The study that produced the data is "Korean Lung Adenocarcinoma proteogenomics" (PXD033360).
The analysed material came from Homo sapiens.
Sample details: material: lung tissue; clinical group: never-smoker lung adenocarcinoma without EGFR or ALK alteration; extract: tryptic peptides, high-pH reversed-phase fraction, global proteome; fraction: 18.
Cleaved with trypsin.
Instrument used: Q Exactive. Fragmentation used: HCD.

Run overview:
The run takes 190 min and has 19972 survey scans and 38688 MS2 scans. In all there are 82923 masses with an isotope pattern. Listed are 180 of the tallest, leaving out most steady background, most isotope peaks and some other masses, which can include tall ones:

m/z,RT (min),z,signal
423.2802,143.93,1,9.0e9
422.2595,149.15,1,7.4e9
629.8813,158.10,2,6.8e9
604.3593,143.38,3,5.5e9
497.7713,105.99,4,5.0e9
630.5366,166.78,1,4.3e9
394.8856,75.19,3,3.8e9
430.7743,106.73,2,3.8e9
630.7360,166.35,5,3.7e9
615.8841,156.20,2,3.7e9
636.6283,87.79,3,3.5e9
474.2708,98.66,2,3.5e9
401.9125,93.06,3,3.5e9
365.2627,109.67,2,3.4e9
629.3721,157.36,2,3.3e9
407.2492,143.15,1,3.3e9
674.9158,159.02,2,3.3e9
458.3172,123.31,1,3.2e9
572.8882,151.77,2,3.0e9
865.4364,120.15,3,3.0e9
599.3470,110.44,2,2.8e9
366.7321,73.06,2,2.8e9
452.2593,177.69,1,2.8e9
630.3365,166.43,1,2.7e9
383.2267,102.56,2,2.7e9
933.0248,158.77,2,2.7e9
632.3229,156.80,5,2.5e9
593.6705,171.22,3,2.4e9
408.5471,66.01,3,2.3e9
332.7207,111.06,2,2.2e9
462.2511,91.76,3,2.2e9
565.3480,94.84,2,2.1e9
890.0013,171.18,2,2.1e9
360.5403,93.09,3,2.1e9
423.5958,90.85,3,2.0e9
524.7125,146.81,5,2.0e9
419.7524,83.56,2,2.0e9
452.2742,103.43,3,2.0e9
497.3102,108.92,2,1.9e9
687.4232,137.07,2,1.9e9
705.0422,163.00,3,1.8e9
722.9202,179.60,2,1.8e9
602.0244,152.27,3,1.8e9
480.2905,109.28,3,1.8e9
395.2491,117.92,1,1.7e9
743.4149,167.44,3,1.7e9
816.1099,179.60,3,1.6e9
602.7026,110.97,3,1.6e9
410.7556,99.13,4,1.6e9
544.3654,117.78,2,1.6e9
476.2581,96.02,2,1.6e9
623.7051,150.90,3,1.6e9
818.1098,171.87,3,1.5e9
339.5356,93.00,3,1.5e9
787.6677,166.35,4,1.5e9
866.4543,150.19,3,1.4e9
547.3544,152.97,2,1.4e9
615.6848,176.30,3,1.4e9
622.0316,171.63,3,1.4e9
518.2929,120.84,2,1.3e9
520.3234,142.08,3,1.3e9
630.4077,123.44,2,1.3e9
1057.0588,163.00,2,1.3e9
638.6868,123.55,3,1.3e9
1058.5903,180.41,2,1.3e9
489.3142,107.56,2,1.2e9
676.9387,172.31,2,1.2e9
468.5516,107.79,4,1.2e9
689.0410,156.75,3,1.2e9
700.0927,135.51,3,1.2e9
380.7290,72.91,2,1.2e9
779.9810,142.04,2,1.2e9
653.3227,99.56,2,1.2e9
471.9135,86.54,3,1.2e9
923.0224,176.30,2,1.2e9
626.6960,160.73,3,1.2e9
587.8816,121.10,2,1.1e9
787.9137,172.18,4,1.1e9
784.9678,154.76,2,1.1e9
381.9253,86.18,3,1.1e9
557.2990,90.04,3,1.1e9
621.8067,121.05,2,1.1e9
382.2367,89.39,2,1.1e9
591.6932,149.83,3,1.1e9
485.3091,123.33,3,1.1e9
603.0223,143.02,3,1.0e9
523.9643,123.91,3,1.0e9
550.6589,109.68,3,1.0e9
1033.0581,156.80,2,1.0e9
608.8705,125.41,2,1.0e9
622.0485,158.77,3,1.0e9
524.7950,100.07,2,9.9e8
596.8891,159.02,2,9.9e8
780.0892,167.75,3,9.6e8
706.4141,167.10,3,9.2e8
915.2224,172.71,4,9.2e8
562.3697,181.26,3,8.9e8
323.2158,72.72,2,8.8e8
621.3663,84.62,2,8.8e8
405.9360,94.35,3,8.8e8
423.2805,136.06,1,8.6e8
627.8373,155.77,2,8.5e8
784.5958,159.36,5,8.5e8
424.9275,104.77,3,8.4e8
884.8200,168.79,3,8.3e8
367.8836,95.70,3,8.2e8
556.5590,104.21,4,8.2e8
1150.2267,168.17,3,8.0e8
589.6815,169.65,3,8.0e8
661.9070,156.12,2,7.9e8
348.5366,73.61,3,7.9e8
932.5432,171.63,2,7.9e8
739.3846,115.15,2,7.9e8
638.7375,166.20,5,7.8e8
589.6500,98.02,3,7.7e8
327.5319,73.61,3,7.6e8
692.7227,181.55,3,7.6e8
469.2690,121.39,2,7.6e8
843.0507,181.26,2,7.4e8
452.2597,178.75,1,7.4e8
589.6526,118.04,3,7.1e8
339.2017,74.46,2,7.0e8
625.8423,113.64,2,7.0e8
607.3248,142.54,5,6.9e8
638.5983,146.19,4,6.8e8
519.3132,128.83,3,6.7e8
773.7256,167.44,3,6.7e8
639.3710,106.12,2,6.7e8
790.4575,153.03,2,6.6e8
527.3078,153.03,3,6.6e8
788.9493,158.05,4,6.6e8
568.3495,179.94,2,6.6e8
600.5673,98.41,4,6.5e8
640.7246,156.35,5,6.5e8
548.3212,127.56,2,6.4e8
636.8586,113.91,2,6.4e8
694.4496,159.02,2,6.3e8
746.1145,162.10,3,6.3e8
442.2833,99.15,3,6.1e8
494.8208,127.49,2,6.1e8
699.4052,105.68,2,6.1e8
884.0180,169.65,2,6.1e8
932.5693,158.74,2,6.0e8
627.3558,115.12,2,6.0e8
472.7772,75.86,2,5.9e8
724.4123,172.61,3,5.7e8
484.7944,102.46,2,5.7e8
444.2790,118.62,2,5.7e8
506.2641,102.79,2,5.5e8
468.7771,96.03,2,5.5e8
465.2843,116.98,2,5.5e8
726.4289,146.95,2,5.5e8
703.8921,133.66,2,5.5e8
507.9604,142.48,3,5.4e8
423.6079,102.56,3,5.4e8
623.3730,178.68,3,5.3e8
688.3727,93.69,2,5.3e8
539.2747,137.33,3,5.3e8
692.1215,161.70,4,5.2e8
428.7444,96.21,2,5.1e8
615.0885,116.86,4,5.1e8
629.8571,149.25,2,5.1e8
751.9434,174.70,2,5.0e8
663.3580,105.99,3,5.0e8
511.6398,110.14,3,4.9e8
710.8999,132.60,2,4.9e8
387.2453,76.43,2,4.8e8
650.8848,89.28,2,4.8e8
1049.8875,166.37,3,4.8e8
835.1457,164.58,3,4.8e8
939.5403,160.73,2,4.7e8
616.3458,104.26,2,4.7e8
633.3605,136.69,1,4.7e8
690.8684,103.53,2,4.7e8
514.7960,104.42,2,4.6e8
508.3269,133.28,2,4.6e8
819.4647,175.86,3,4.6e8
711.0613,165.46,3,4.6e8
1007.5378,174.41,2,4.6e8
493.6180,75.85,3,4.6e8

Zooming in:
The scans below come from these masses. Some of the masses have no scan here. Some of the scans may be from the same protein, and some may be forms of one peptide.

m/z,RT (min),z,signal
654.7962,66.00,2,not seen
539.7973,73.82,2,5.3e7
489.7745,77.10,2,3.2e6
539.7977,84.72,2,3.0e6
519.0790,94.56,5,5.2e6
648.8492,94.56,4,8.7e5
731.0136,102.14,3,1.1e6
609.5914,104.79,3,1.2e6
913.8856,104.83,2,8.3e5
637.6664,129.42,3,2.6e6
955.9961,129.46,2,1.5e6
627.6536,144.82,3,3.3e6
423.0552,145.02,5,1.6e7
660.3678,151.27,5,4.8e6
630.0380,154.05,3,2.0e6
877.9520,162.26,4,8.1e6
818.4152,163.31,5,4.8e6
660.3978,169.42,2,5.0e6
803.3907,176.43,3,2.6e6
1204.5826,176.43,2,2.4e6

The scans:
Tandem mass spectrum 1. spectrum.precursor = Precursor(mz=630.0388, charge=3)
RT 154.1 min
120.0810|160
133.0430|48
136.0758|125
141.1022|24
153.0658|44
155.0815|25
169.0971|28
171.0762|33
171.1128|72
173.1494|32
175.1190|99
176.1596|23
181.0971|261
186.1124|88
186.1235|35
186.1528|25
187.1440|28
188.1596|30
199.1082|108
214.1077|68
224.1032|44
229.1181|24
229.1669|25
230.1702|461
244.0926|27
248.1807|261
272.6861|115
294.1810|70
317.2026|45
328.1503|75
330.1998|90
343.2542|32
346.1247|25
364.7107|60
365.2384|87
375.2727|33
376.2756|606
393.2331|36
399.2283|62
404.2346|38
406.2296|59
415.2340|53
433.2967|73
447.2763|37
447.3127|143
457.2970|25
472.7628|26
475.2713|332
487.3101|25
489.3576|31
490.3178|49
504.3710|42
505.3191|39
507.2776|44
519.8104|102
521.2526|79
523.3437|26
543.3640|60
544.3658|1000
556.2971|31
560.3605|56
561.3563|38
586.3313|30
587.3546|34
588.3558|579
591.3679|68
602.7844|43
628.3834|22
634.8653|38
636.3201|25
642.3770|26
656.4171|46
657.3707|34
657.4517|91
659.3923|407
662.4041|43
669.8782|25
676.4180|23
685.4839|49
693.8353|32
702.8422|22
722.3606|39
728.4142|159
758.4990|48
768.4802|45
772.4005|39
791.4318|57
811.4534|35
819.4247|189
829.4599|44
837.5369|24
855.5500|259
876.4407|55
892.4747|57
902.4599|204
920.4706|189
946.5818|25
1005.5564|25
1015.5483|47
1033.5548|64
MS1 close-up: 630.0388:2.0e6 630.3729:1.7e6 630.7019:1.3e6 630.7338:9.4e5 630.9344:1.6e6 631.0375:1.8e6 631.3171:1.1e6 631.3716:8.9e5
Match: (+229.16)-SSALAC(+57.02)TLPTLPAK(+229.16)
Posterior probability: 0.99
Protein: Neutrophil cytosol factor 4 (NCF4, Q15080)
Fragment annotation: immonium C(cam) = 133.0430, internal-PA-28 = 141.1022, internal-PA = 169.0971, internal-PT-28 = 171.1128, internal-PT-18 = 181.0971, internal-PT = 199.1082, intact tag = 230.1702, y3^2 = 272.6861, b1 = 317.2026, y1 = 376.2756, b2 = 404.2346, a3 = 447.2763, y2 = 447.3127, b3 = 475.2713, y3 = 544.3658, a4 = 560.3605, b4 = 588.3558, y4 = 657.4517, b5 = 659.3923, y5 = 758.4990, a6 = 791.4318, b6 = 819.4247, y6-18 = 837.5369, y6 = 855.5500, a7 = 892.4747, b7-18 = 902.4599, b7 = 920.4706, a8 = 1005.5564, b8-18 = 1015.5483, b8 = 1033.5548

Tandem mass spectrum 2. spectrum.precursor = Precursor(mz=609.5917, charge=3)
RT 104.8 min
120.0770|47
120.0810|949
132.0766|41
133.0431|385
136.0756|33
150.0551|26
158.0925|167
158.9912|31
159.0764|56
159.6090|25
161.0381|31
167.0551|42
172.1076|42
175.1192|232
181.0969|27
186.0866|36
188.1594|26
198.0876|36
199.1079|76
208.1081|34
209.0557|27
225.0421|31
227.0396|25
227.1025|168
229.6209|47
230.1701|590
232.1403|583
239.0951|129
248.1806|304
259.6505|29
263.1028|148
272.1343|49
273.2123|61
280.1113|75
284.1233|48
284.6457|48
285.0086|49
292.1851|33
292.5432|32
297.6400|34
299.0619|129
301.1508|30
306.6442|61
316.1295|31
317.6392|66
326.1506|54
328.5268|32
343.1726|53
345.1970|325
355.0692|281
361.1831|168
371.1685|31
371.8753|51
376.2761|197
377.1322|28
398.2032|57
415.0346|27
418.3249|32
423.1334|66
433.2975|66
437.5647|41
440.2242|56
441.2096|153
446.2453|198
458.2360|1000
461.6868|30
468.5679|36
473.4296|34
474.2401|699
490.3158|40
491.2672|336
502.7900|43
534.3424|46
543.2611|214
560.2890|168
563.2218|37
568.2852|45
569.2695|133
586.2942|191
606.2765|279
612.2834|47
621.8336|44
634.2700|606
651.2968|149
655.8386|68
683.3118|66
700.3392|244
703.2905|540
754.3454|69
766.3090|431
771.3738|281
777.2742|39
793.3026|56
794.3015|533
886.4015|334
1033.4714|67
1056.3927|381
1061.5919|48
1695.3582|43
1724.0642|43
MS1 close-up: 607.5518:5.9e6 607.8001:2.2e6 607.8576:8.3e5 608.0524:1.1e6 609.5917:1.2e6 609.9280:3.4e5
Match: (+229.16)-DEC(+57.02)C(+57.02)FDANQPEGR
Posterior probability: 0.99
Protein: Disintegrin and metalloproteinase domain-containing protein 10 (ADAM10, O14672)
Fragment annotation: immonium F = 120.0810, immonium C(cam) = 133.0431, y1-17 = 158.0925, y1 = 175.1192, y3^2 = 181.0969, internal-AN = 186.0866, internal-PE-28 = 199.1079, internal-PE = 227.1025, y4^2 = 229.6209, intact tag = 230.1701, y2 = 232.1403, internal-FD = 263.1028, internal-PEG = 284.1233, y5-18^2 = 284.6457, y3-18 = 343.1726, b1 = 345.1970, y3 = 361.1831, internal-C(+57.02)FD = 423.1334, y4-18 = 440.2242, y4-17 = 441.2096, a2 = 446.2453, y4 = 458.2360, b2 = 474.2401, y5-18 = 568.2852, y5-17 = 569.2695, y5 = 586.2942, a3 = 606.2765, b3 = 634.2700, y6-17 = 683.3118, y6 = 700.3392, y7-17 = 754.3454, a4 = 766.3090, y7 = 771.3738, b4 = 794.3015, y8 = 886.4015, y9 = 1033.4714, b6 = 1056.3927

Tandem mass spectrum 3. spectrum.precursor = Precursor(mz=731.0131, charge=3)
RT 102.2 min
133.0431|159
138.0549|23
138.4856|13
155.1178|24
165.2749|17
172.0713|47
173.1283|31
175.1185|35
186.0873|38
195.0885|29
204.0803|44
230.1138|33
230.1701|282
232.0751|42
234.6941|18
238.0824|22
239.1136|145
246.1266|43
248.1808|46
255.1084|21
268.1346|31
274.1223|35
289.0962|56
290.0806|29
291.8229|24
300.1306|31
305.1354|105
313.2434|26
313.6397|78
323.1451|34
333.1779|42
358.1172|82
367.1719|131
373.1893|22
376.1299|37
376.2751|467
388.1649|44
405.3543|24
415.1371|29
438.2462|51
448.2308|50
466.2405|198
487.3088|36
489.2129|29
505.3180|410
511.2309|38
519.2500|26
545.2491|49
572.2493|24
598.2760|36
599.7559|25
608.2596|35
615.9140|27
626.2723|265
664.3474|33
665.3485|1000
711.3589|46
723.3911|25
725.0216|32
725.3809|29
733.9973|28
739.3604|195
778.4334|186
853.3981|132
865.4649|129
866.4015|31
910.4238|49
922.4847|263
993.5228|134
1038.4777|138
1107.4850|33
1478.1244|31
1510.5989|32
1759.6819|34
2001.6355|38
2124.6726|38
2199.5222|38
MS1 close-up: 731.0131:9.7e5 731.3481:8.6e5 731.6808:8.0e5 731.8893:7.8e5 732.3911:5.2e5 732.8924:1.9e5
Match: HTQVC(+57.02)INGQC(+57.02)AGSIC(+57.02)EK(+229.16)
Posterior probability: 0.99
Protein: Disintegrin and metalloproteinase domain-containing protein 10 (ADAM10, O14672)
Fragment annotation: immonium C(cam) = 133.0431, internal-NG = 172.0713, internal-GQ = 186.0873, internal-C(+57.02)A-28 = 204.0803, internal-TQ = 230.1138, intact tag = 230.1701, internal-C(+57.02)A = 232.0751, b2 = 239.1136, internal-C(+57.02)I-28 = 246.1266, internal-C(+57.02)I = 274.1223, internal-QC(+57.02) = 289.0962, internal-C(+57.02)E = 290.0806, internal-NGQ = 300.1306, b5^2 = 313.6397, y3^2 = 333.1779, b3 = 367.1719, internal-VC(+57.02)I = 373.1893, internal-C(+57.02)AGS = 376.1299, y1 = 376.2751, internal-QVC(+57.02) = 388.1649, a4 = 438.2462, b4-18 = 448.2308, b4 = 466.2405, y2-18 = 487.3088, internal-TQVC(+57.02) = 489.2129, y2 = 505.3180, b9-17^2 = 511.2309, a5 = 598.2760, b10^2 = 599.7559, b5-18 = 608.2596, b5 = 626.2723, y3 = 665.3485, a6 = 711.3589, b6 = 739.3604, y4 = 778.4334, b7 = 853.3981, y5 = 865.4649, b8 = 910.4238, y6 = 922.4847, y7 = 993.5228, b9 = 1038.4777

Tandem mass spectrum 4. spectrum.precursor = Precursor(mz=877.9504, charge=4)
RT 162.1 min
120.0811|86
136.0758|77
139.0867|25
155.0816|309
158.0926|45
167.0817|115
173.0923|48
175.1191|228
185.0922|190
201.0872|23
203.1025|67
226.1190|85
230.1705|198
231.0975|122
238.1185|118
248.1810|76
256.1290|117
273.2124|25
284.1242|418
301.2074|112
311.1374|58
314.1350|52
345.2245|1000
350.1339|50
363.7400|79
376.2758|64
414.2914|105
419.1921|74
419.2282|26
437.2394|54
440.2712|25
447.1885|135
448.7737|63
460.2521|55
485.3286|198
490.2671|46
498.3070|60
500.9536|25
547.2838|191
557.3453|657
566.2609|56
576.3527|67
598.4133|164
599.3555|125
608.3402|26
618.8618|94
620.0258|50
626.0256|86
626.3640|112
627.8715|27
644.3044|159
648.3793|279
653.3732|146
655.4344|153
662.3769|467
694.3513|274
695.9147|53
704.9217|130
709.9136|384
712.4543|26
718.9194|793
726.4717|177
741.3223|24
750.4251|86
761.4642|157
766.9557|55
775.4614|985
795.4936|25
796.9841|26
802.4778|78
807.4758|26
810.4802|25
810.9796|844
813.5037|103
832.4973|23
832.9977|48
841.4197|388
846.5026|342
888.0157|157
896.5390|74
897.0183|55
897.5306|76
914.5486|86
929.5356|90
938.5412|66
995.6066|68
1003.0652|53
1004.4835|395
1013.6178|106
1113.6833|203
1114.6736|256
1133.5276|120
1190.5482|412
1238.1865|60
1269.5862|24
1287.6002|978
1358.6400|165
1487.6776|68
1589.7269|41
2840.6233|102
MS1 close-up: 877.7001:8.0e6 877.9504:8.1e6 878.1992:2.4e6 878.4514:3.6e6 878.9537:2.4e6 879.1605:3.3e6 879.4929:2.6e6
Match: (+229.16)-ALALGASTVM(+15.99)M(+15.99)GSLLAATTEAPGEYFFSDGIR
Posterior probability: 0.90
Protein: Inosine-5'-monophosphate dehydrogenase 2 (IMPDH2, P12268)
Fragment annotation: immonium F = 120.0811, immonium Y = 136.0758, y1-17 = 158.0926, y1 = 175.1191, internal-APG = 226.1190, intact tag = 230.1705, a1 = 273.2124, internal-PGE = 284.1242, b1 = 301.2074, y3 = 345.2245, internal-GEY = 350.1339, b2 = 414.2914, internal-PGEY = 447.1885, y4 = 460.2521, b3 = 485.3286, y5 = 547.2838, b4 = 598.4133, y11^2 = 644.3044, b5 = 655.4344, y6 = 694.3513, b6 = 726.4717, internal-PGEYFF = 741.3223, b7-18 = 795.4936, b7 = 813.5037, y7 = 841.4197, b8-18 = 896.5390, b8 = 914.5486, b9-18 = 995.6066, y8 = 1004.4835, b9 = 1013.6178, y9 = 1133.5276, y10 = 1190.5482, y11-18 = 1269.5862, y11 = 1287.6002, y12 = 1358.6400, y13 = 1487.6776

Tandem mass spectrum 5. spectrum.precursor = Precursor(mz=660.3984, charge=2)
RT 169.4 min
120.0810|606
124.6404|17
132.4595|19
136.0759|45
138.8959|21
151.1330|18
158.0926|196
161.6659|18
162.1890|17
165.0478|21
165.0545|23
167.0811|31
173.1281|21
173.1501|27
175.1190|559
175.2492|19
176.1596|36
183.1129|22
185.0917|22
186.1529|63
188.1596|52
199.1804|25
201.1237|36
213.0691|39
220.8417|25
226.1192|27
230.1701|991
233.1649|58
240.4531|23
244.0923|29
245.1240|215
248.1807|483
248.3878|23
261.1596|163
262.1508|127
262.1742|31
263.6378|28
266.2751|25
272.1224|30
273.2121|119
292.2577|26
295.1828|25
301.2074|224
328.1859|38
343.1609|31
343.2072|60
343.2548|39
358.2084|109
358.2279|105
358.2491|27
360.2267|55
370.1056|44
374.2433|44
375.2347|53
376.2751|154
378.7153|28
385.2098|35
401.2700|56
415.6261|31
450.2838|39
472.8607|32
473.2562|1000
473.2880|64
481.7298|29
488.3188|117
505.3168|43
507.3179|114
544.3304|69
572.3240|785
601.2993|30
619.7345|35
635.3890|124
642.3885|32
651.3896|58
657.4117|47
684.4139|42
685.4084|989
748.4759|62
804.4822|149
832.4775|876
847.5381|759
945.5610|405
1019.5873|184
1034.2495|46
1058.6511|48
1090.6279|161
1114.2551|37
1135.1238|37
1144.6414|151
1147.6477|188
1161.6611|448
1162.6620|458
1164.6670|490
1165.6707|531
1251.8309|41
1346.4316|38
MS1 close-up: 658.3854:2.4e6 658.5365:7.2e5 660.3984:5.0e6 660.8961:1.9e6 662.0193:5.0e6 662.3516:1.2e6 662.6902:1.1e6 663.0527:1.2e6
Match: (+229.16)-AGDVIFLLSR
Posterior probability: 0.99
Protein: Neutrophil cytosol factor 4 (NCF4, Q15080)
Fragment annotation: immonium F = 120.0810, y1-17 = 158.0926, internal-LS-28 = 173.1281, y1 = 175.1190, internal-LS-18 = 183.1129, internal-LS = 201.1237, intact tag = 230.1701, internal-IF-28 = 233.1649, y2-17 = 245.1240, internal-IF = 261.1596, y2 = 262.1508, internal-GDV = 272.1224, a1 = 273.2121, b1 = 301.2074, internal-DVI = 328.1859, y3-17 = 358.2084, b2 = 358.2279, internal-VIF = 360.2267, internal-IFL = 374.2433, y3 = 375.2347, internal-GDVI = 385.2098, b3 = 473.2562, y4 = 488.3188, a4 = 544.3304, b4 = 572.3240, y5 = 635.3890, precursor-18^2 = 651.3896, a5 = 657.4117, b5 = 685.4084, y6 = 748.4759, a6 = 804.4822, b6 = 832.4775, y7 = 847.5381, b7 = 945.5610, y9 = 1019.5873, b8 = 1058.6511

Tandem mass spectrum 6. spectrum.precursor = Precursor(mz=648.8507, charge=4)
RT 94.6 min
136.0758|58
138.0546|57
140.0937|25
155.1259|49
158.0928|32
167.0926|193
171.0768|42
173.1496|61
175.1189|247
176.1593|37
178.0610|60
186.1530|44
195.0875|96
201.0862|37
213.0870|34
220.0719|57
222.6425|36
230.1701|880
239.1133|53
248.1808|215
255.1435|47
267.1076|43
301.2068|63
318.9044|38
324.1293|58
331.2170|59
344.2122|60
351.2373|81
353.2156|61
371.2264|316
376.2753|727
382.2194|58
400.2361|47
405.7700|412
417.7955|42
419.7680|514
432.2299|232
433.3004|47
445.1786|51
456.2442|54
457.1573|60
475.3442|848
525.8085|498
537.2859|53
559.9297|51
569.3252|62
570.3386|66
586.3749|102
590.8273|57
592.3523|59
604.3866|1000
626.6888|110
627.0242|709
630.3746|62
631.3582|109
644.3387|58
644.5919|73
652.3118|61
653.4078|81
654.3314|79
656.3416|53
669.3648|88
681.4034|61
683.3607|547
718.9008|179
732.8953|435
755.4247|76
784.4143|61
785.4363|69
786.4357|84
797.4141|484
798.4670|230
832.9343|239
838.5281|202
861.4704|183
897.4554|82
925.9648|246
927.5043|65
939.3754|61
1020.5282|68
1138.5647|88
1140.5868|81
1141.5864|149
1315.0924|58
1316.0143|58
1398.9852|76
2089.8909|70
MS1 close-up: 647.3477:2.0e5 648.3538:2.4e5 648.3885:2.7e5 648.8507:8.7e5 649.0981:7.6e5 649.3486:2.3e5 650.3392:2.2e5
Match: (+229.16)-NK(+229.16)HPDEDAVEAEGHEVK(+229.16) at M+1
Posterior probability: 0.99
Protein: Serine/threonine-protein phosphatase 4 regulatory subunit 2 (PPP4R2, Q9NY27)
Fragment annotation: internal-GH-28 = 167.0926, internal-GH = 195.0875, internal-EA = 201.0862, internal-PD = 213.0870, intact tag = 230.1701, internal-HE-28 = 239.1133, internal-HE = 267.1076, internal-EGH = 324.1293, b1 = 344.2122, b2^2 = 351.2373, y4^2 = 371.2264, y1 = 376.2753, b3^2 = 419.7680, b7^3 = 432.2299, internal-PDED = 457.1573, y2 = 475.3442, b5^2 = 525.8085, y3-18 = 586.3749, y3 = 604.3866, precursor-17^4 = 644.3387, precursor-17^4 M+1 = 644.5919, b8^2 = 683.3607, b9^2 = 732.8953, b10^2 = 797.4141, y5 = 798.4670, b11^2 = 832.9343, b3 = 838.5281, b12^2 = 897.4554, b13^2 = 925.9648, y6 = 927.5043

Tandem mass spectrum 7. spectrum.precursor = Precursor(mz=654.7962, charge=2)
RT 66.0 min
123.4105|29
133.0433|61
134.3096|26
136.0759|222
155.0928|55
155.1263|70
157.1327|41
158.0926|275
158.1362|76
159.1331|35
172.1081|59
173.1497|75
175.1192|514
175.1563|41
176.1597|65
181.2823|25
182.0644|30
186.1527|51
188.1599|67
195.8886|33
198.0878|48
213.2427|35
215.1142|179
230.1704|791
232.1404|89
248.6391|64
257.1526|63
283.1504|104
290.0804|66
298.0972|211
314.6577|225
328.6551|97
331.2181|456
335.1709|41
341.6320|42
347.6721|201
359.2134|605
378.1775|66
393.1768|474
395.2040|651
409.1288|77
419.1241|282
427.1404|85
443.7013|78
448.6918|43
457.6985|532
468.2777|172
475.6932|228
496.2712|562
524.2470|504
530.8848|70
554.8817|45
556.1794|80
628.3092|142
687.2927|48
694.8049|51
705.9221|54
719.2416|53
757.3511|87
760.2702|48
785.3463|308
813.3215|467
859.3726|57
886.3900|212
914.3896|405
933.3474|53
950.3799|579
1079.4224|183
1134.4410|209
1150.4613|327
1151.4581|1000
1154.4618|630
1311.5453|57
Match: (+229.16)-EHC(+57.02)EEYGR
Posterior probability: 0.99
Protein: RNA-splicing ligase RtcB homolog (RTCB, Q9Y3I0)
Fragment annotation: immonium C(cam) = 133.0433, immonium Y = 136.0759, y1-17 = 158.0926, y1 = 175.1192, y2-17 = 215.1142, intact tag = 230.1704, y2 = 232.1404, internal-C(+57.02)E = 290.0804, internal-HC(+57.02) = 298.0972, a1 = 331.2181, b1 = 359.2134, y3-17 = 378.1775, b4^2 = 393.1768, y3 = 395.2040, internal-HC(+57.02)E-18 = 409.1288, internal-C(+57.02)EE = 419.1241, internal-HC(+57.02)E = 427.1404, b5-18^2 = 448.6918, b5^2 = 457.6985, a2 = 468.2777, y7^2 = 475.6932, b2 = 496.2712, y4 = 524.2470, internal-HC(+57.02)EE = 556.1794, a3 = 628.3092, a4 = 757.3511, b4 = 785.3463, y6 = 813.3215, a5 = 886.3900, b5 = 914.3896, y7-17 = 933.3474, y7 = 950.3799

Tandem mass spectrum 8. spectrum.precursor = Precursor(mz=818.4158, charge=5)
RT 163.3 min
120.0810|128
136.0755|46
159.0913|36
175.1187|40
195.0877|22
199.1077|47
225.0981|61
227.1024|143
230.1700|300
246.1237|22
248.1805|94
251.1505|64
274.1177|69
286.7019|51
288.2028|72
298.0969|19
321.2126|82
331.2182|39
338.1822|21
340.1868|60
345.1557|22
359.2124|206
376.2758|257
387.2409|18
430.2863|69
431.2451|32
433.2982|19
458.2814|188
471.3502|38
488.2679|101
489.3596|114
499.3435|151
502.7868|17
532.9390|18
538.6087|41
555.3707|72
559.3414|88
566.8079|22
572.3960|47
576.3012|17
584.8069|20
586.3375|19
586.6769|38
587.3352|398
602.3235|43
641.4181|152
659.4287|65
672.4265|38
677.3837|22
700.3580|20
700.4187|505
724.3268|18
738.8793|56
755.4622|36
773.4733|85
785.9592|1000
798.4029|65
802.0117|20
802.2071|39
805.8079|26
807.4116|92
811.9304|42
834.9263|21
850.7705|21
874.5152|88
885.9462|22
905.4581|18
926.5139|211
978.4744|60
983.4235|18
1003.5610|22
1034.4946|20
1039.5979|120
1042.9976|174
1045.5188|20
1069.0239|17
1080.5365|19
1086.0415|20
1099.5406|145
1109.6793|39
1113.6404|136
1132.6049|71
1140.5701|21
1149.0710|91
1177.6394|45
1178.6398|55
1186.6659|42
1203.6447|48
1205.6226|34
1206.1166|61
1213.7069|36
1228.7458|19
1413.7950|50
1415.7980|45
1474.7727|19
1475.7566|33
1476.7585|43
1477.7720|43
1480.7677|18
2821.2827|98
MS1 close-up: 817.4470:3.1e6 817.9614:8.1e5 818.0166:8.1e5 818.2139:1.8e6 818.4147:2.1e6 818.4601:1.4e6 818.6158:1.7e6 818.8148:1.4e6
Match: (+229.16)-SNGVLPELFQC(+57.02)HGTADELVLHSWAEETNSM(+15.99)LK(+229.16) at M+1
Posterior probability: 0.90
Runners-up: (+229.16)-SNGVLPELFQC(+57.02)HGTADELVLHSW(+15.99)AEETNSMLK(+229.16) at M+1, probability 0.05
Protein: Lysophospholipase-like protein 1 (LYPLAL1, Q5VWZ2)
Fragment annotation (first sequence): immonium F = 120.0810, immonium W = 159.0913, intact tag = 230.1700, internal-LHS = 338.1822, internal-LPE = 340.1868, internal-SWA = 345.1557, y1 = 376.2758, b2 = 431.2451, y2-18 = 471.3502, b3 = 488.2679, y2 = 489.3596, a4 = 559.3414, y3-64 = 572.3960, b4 = 587.3352, y4-64 = 659.4287, a5 = 672.4265, b5 = 700.4187, y5-64 = 773.4733, b13^2 = 834.9263, y6-64 = 874.5152, b7 = 926.5139, b16^2 = 978.4744, y7-64 = 1003.5610, b17-17^2 = 1034.4946, b8 = 1039.5979, b17^2 = 1042.9976, b18^2 = 1099.5406, y8-64 = 1132.6049, b19-17^2 = 1140.5701, b19^2 = 1149.0710, b9 = 1186.6659, y9-64 = 1203.6447, b20^2 = 1205.6226, b20^2 M+1 = 1206.1166, y11-64 = 1476.7585, y11-64 M+1 = 1477.7720

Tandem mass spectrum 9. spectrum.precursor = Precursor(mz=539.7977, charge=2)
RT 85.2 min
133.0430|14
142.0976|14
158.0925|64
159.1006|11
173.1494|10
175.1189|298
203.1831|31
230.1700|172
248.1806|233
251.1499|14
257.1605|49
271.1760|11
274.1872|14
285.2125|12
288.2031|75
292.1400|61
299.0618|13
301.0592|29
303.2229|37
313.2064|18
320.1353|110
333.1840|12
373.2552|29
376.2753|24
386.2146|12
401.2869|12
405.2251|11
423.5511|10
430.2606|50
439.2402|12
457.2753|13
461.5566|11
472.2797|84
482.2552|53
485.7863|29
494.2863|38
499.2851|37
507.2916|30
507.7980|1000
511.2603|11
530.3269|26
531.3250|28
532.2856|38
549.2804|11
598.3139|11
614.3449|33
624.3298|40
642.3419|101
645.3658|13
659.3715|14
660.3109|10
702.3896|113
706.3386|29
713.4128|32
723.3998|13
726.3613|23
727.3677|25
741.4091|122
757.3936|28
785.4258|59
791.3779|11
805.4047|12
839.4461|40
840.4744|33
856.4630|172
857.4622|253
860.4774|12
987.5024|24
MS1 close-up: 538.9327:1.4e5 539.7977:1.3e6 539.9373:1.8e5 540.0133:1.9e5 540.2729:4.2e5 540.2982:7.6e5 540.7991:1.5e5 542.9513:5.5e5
Match: (+229.16)-M(+15.99)GNGTVVR
Posterior probability: 0.99
Protein: Galectin-4 (LGALS4, P56470)
Fragment annotation: y1-17 = 158.0925, y1 = 175.1189, intact tag = 230.1700, y2-17 = 257.1605, y2 = 274.1872, y3 = 373.2552, y4-17 = 457.2753, precursor-64^2 = 507.7980, y5 = 531.3250, b5-64 = 642.3419, y6 = 645.3658, y7 = 702.3896, b5 = 706.3386, b6-64 = 741.4091, b6 = 805.4047, b7-64 = 840.4744

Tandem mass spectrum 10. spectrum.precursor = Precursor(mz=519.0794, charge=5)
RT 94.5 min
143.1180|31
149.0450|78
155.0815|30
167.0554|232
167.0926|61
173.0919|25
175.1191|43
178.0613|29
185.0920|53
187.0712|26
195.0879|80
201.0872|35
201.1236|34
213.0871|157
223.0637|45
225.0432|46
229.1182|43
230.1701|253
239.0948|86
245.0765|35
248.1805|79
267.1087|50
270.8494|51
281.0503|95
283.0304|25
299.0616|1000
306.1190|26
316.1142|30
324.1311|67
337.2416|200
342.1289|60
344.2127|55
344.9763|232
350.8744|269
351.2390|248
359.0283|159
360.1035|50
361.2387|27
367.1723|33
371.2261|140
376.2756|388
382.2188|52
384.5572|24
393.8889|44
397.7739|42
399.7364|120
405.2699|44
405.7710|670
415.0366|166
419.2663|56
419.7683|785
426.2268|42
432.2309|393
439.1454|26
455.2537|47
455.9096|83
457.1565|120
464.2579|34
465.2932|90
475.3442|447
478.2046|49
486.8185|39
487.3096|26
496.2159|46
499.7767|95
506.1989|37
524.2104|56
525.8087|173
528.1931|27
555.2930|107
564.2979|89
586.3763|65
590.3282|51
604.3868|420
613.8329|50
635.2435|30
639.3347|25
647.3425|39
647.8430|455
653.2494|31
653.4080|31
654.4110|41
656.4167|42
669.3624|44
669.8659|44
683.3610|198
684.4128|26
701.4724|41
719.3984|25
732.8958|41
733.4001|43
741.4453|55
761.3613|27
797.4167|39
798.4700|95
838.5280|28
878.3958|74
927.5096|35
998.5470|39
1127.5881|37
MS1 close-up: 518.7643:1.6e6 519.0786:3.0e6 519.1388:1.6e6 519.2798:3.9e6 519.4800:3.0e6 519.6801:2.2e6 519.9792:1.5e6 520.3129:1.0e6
Match: (+229.16)-NK(+229.16)HPDEDAVEAEGHEVK(+229.16)
Posterior probability: 0.99
Protein: Serine/threonine-protein phosphatase 4 regulatory subunit 2 (PPP4R2, Q9NY27)
Fragment annotation: internal-GH-28 = 167.0926, internal-EA-28 = 173.0919, internal-PD-28 = 185.0920, internal-DA = 187.0712, internal-GH = 195.0879, internal-EA = 201.0872, internal-VE-28 = 201.1236, internal-PD = 213.0871, internal-VE = 229.1182, intact tag = 230.1701, internal-DE = 245.0765, internal-HE = 267.1087, internal-EGH-18 = 306.1190, internal-EDA = 316.1142, internal-EGH = 324.1311, internal-PDE = 342.1289, b1 = 344.2127, b5^3 = 350.8744, b2^2 = 351.2390, internal-DED = 360.1035, y4^2 = 371.2261, y1 = 376.2756, b6^3 = 393.8889, y5^2 = 399.7364, b3^2 = 419.7683, b7^3 = 432.2309, y6-18^2 = 455.2537, b8^3 = 455.9096, internal-PDED = 457.1565, y6^2 = 464.2579, y2 = 475.3442, y7^2 = 499.7767, b5^2 = 525.8087, internal-PDEDA = 528.1931, y8-18^2 = 555.2930, y8^2 = 564.2979, y3-18 = 586.3763, b6^2 = 590.3282, y3 = 604.3868, y9^2 = 613.8329, b7-17^2 = 639.3347, b7^2 = 647.8430, b8^2 = 683.3610, b2 = 701.4724, b9^2 = 732.8958, b9^2 M+1 = 733.4001, y4 = 741.4453, b10^2 = 797.4167, y5 = 798.4700, b3 = 838.5280, y6 = 927.5096, y7 = 998.5470, y8 = 1127.5881

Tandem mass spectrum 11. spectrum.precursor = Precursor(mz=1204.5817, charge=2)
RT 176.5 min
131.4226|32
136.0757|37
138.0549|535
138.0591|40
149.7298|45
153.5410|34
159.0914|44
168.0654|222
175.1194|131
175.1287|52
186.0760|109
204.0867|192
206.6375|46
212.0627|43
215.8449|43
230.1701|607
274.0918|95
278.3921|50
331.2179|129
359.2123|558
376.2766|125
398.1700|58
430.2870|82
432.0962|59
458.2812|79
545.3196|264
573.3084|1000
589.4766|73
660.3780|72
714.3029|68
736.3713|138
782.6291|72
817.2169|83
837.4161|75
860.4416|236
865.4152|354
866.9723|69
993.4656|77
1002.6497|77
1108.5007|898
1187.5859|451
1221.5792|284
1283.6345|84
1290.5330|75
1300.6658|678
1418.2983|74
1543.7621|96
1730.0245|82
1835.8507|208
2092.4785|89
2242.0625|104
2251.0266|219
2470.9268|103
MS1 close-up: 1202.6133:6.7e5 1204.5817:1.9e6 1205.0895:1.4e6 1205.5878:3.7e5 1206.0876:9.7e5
Match: (+229.16)-EVDYEAGDIPTEWEAWIR
Posterior probability: 0.99
Protein: NADH dehydrogenase [ubiquinone] 1 alpha subcomplex assembly factor 2 (NDUFAF2, Q8N183)
Fragment annotation: immonium Y = 136.0757, immonium W = 159.0914, y1 = 175.1194, intact tag = 230.1701, a1 = 331.2179, b1 = 359.2123, a2 = 430.2870, b2 = 458.2812, y4 = 545.3196, b3 = 573.3084, b4 = 736.3713, a5 = 837.4161, y6 = 860.4416, b5 = 865.4152, b7 = 993.4656, b8 = 1108.5007, y9 = 1187.5859, b9 = 1221.5792, y10-17 = 1283.6345, y10 = 1300.6658, y13 = 1543.7621, y15 = 1835.8507

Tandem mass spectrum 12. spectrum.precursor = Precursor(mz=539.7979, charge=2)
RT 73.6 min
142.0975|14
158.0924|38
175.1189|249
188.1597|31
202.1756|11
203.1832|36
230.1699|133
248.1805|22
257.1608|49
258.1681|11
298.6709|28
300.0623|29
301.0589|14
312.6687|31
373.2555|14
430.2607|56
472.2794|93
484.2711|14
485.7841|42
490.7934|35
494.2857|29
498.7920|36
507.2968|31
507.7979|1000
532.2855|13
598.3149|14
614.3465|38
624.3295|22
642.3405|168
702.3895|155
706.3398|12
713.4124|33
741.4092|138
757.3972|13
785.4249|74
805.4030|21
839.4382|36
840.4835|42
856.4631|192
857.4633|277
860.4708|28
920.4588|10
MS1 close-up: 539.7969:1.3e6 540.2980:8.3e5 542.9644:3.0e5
Same precursor as scan 9, but 12 min earlier. Recurring here: scan 9's b5, b6, y1, y3 and y7.
Match: (+229.16)-M(+15.99)GNGTVVR
Posterior probability: 0.99
Protein: Galectin-4 (LGALS4, P56470)
Fragment annotation: y1-17 = 158.0924, y1 = 175.1189, intact tag = 230.1699, y2-17 = 257.1608, y3 = 373.2555, b3-64 = 484.2711, precursor-64^2 = 507.7979, b5-64 = 642.3405, y7 = 702.3895, b5 = 706.3398, b6-64 = 741.4092, b6 = 805.4030

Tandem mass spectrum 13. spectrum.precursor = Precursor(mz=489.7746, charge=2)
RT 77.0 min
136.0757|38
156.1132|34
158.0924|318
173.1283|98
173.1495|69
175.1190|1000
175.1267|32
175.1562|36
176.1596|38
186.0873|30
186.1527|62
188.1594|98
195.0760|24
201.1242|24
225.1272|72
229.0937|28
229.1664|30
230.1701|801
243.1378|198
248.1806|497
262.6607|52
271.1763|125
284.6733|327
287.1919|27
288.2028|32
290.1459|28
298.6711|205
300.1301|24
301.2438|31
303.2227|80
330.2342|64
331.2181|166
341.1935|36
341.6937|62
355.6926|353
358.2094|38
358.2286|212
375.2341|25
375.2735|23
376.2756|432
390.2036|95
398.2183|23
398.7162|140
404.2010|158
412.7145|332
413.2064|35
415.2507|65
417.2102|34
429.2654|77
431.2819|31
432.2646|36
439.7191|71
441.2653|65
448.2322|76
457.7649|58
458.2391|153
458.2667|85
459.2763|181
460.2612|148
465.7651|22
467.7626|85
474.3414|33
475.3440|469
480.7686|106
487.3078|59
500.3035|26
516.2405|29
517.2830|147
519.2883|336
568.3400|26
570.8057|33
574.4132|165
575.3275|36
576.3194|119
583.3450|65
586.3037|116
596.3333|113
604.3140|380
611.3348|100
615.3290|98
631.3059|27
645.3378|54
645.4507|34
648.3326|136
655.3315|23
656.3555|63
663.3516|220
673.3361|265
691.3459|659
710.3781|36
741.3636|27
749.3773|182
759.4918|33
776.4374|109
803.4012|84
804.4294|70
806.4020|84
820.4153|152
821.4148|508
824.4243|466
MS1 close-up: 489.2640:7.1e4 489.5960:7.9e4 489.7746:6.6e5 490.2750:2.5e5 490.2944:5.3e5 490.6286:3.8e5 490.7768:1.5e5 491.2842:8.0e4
Match: (+229.16)-TEGSSLR
Posterior probability: 0.99
Protein: Lysine-specific demethylase 3B (KDM3B, Q7LBC6)
Fragment annotation: y1-17 = 158.0924, y1 = 175.1190, intact tag = 230.1701, y2-17 = 271.1763, y2 = 288.2028, a1 = 303.2227, b1 = 331.2181, y3-17 = 358.2094, y3 = 375.2341, a2 = 432.2646, b2 = 460.2612, precursor-18^2 = 480.7686, b3 = 517.2830, y5 = 519.2883, a4 = 576.3194, b4-18 = 586.3037, b4 = 604.3140, y6-17 = 631.3059, y6 = 648.3326, a5 = 663.3516, b5-18 = 673.3361, b5 = 691.3459, a6 = 776.4374, b6 = 804.4294

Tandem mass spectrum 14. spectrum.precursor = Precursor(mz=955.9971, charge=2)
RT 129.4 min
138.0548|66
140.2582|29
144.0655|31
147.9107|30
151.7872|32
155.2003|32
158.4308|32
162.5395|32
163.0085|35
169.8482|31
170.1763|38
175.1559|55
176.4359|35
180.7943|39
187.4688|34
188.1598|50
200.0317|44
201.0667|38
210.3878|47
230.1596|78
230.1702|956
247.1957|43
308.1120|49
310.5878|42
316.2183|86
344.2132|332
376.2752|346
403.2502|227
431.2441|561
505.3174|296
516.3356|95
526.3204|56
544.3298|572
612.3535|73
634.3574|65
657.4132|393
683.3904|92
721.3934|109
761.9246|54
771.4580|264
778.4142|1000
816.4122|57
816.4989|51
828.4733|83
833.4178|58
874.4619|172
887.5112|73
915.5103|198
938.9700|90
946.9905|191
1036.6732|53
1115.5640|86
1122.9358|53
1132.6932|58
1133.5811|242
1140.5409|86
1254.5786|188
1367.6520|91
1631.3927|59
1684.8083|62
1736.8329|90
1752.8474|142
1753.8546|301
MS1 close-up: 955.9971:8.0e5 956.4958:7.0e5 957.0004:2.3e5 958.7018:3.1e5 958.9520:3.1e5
Match: (+229.16)-NSLLNGSW(+31.99)GSEEK(+229.16)
Posterior probability: 0.90
Protein: Galectin-4 (LGALS4, P56470)
Fragment annotation: intact tag = 230.1702, a1 = 316.2183, b1 = 344.2132, y1 = 376.2752, a2 = 403.2502, b2 = 431.2441, y2 = 505.3174, a3 = 516.3356, b3-18 = 526.3204, b3 = 544.3298, y3 = 634.3574, b4 = 657.4132, y4 = 721.3934, b5 = 771.4580, y5 = 778.4142, b6 = 828.4733, a7 = 887.5112, b7 = 915.5103, precursor-18^2 = 946.9905, b8-18 = 1115.5640, b8 = 1133.5811, y8 = 1140.5409, y9 = 1254.5786, y10 = 1367.6520

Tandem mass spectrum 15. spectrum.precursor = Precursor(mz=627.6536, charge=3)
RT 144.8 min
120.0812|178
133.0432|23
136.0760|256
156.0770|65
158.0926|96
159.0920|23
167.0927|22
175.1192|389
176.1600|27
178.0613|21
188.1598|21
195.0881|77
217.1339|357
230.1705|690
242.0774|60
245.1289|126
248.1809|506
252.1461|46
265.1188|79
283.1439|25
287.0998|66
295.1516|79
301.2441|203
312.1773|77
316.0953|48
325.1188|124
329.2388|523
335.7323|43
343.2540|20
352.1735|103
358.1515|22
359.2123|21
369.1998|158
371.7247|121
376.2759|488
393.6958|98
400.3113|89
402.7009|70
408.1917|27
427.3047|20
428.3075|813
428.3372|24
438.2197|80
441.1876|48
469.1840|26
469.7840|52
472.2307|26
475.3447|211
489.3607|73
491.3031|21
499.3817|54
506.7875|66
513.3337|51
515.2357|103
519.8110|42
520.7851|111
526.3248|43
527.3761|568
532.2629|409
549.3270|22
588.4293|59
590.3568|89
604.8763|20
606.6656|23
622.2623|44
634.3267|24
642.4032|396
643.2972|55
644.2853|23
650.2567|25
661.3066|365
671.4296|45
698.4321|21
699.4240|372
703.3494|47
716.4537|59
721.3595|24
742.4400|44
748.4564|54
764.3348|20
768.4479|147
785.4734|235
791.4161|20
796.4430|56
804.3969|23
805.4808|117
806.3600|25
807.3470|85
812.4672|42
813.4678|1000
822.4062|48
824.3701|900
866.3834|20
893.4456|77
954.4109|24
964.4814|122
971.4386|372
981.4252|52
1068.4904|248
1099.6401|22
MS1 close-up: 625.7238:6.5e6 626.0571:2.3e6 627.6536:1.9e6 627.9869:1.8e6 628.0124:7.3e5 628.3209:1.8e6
Match: (+229.16)-VVVN(+0.98)GNPFYEYGHR
Posterior probability: 0.99
Protein: Galectin-4 (LGALS4, P56470)
Fragment annotation: immonium F = 120.0812, immonium Y = 136.0760, y1-17 = 158.0926, internal-GH-28 = 167.0927, y1 = 175.1192, internal-GH = 195.0881, internal-PF-28 = 217.1339, intact tag = 230.1705, internal-PF = 245.1289, internal-N(+0.98)GN = 287.0998, y2-17 = 295.1516, a1 = 301.2441, y2 = 312.1773, b1 = 329.2388, y3-17 = 352.1735, internal-YGH = 358.1515, y3 = 369.1998, a2 = 400.3113, internal-PFY = 408.1917, b2 = 428.3075, a3 = 499.3817, y4-17 = 515.2357, b3 = 527.3761, y4 = 532.2629, b4 = 642.4032, y5-18 = 643.2972, y5-17 = 644.2853, y5 = 661.3066, a5 = 671.4296, b5 = 699.4240, a6 = 785.4734, b6-17 = 796.4430, y6-18 = 806.3600, y6-17 = 807.3470, b6 = 813.4678, y6 = 824.3701, y7-17 = 954.4109, y7 = 971.4386, y8 = 1068.4904

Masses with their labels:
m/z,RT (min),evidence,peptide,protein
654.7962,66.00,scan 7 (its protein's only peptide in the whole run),(+229.16)-EHC(+57.02)EEYGR,RTCB (rests on one peptide)
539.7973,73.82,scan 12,(+229.16)-M(+15.99)GNGTVVR,LGALS4
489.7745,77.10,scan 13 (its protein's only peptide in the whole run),(+229.16)-TEGSSLR,KDM3B (rests on one peptide)
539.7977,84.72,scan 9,(+229.16)-M(+15.99)GNGTVVR,LGALS4
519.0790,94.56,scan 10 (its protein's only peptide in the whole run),(+229.16)-NK(+229.16)HPDEDAVEAEGHEVK(+229.16),PPP4R2 (rests on one peptide)
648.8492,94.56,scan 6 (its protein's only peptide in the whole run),(+229.16)-NK(+229.16)HPDEDAVEAEGHEVK(+229.16) at M+1,PPP4R2 (rests on one peptide)
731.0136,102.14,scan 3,HTQVC(+57.02)INGQC(+57.02)AGSIC(+57.02)EK(+229.16),ADAM10
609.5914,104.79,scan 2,(+229.16)-DEC(+57.02)C(+57.02)FDANQPEGR,ADAM10
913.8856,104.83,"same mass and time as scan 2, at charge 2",(+229.16)-DEC(+57.02)C(+57.02)FDANQPEGR,ADAM10
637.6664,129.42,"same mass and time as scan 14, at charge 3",(+229.16)-NSLLNGSW(+31.99)GSEEK(+229.16),LGALS4
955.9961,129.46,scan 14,(+229.16)-NSLLNGSW(+31.99)GSEEK(+229.16),LGALS4
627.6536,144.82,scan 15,(+229.16)-VVVN(+0.98)GNPFYEYGHR,LGALS4
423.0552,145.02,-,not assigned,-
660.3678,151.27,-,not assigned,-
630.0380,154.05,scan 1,(+229.16)-SSALAC(+57.02)TLPTLPAK(+229.16),NCF4
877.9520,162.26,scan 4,(+229.16)-ALALGASTVM(+15.99)M(+15.99)GSLLAATTEAPGEYFFSDGIR,IMPDH2
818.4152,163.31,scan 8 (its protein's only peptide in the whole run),(+229.16)-SNGVLPELFQC(+57.02)HGTADELVLHSWAEETNSM(+15.99)LK(+229.16) at M+1 (site uncertain),LYPLAL1 (rests on one peptide)
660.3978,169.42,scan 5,(+229.16)-AGDVIFLLSR,NCF4
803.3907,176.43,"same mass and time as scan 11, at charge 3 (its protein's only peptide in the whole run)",(+229.16)-EVDYEAGDIPTEWEAWIR,NDUFAF2 (rests on one peptide)
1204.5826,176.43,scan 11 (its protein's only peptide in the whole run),(+229.16)-EVDYEAGDIPTEWEAWIR,NDUFAF2 (rests on one peptide)

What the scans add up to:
- Scans 1 and 5: 2 peptides of Neutrophil cytosol factor 4 (NCF4, Q15080). These scans cover residues 79-92 and 193-202 of its 339 residues.
- Scans 2 and 3: 2 peptides of Disintegrin and metalloproteinase domain-containing protein 10 (ADAM10, O14672). These scans cover residues 481-493 and 558-574 of its 748 residues.
- Scans 9, 12, 14 and 15: 3 peptides of Galectin-4 (LGALS4, P56470). These scans cover residues 114-127 and 241-261 of its 323 residues.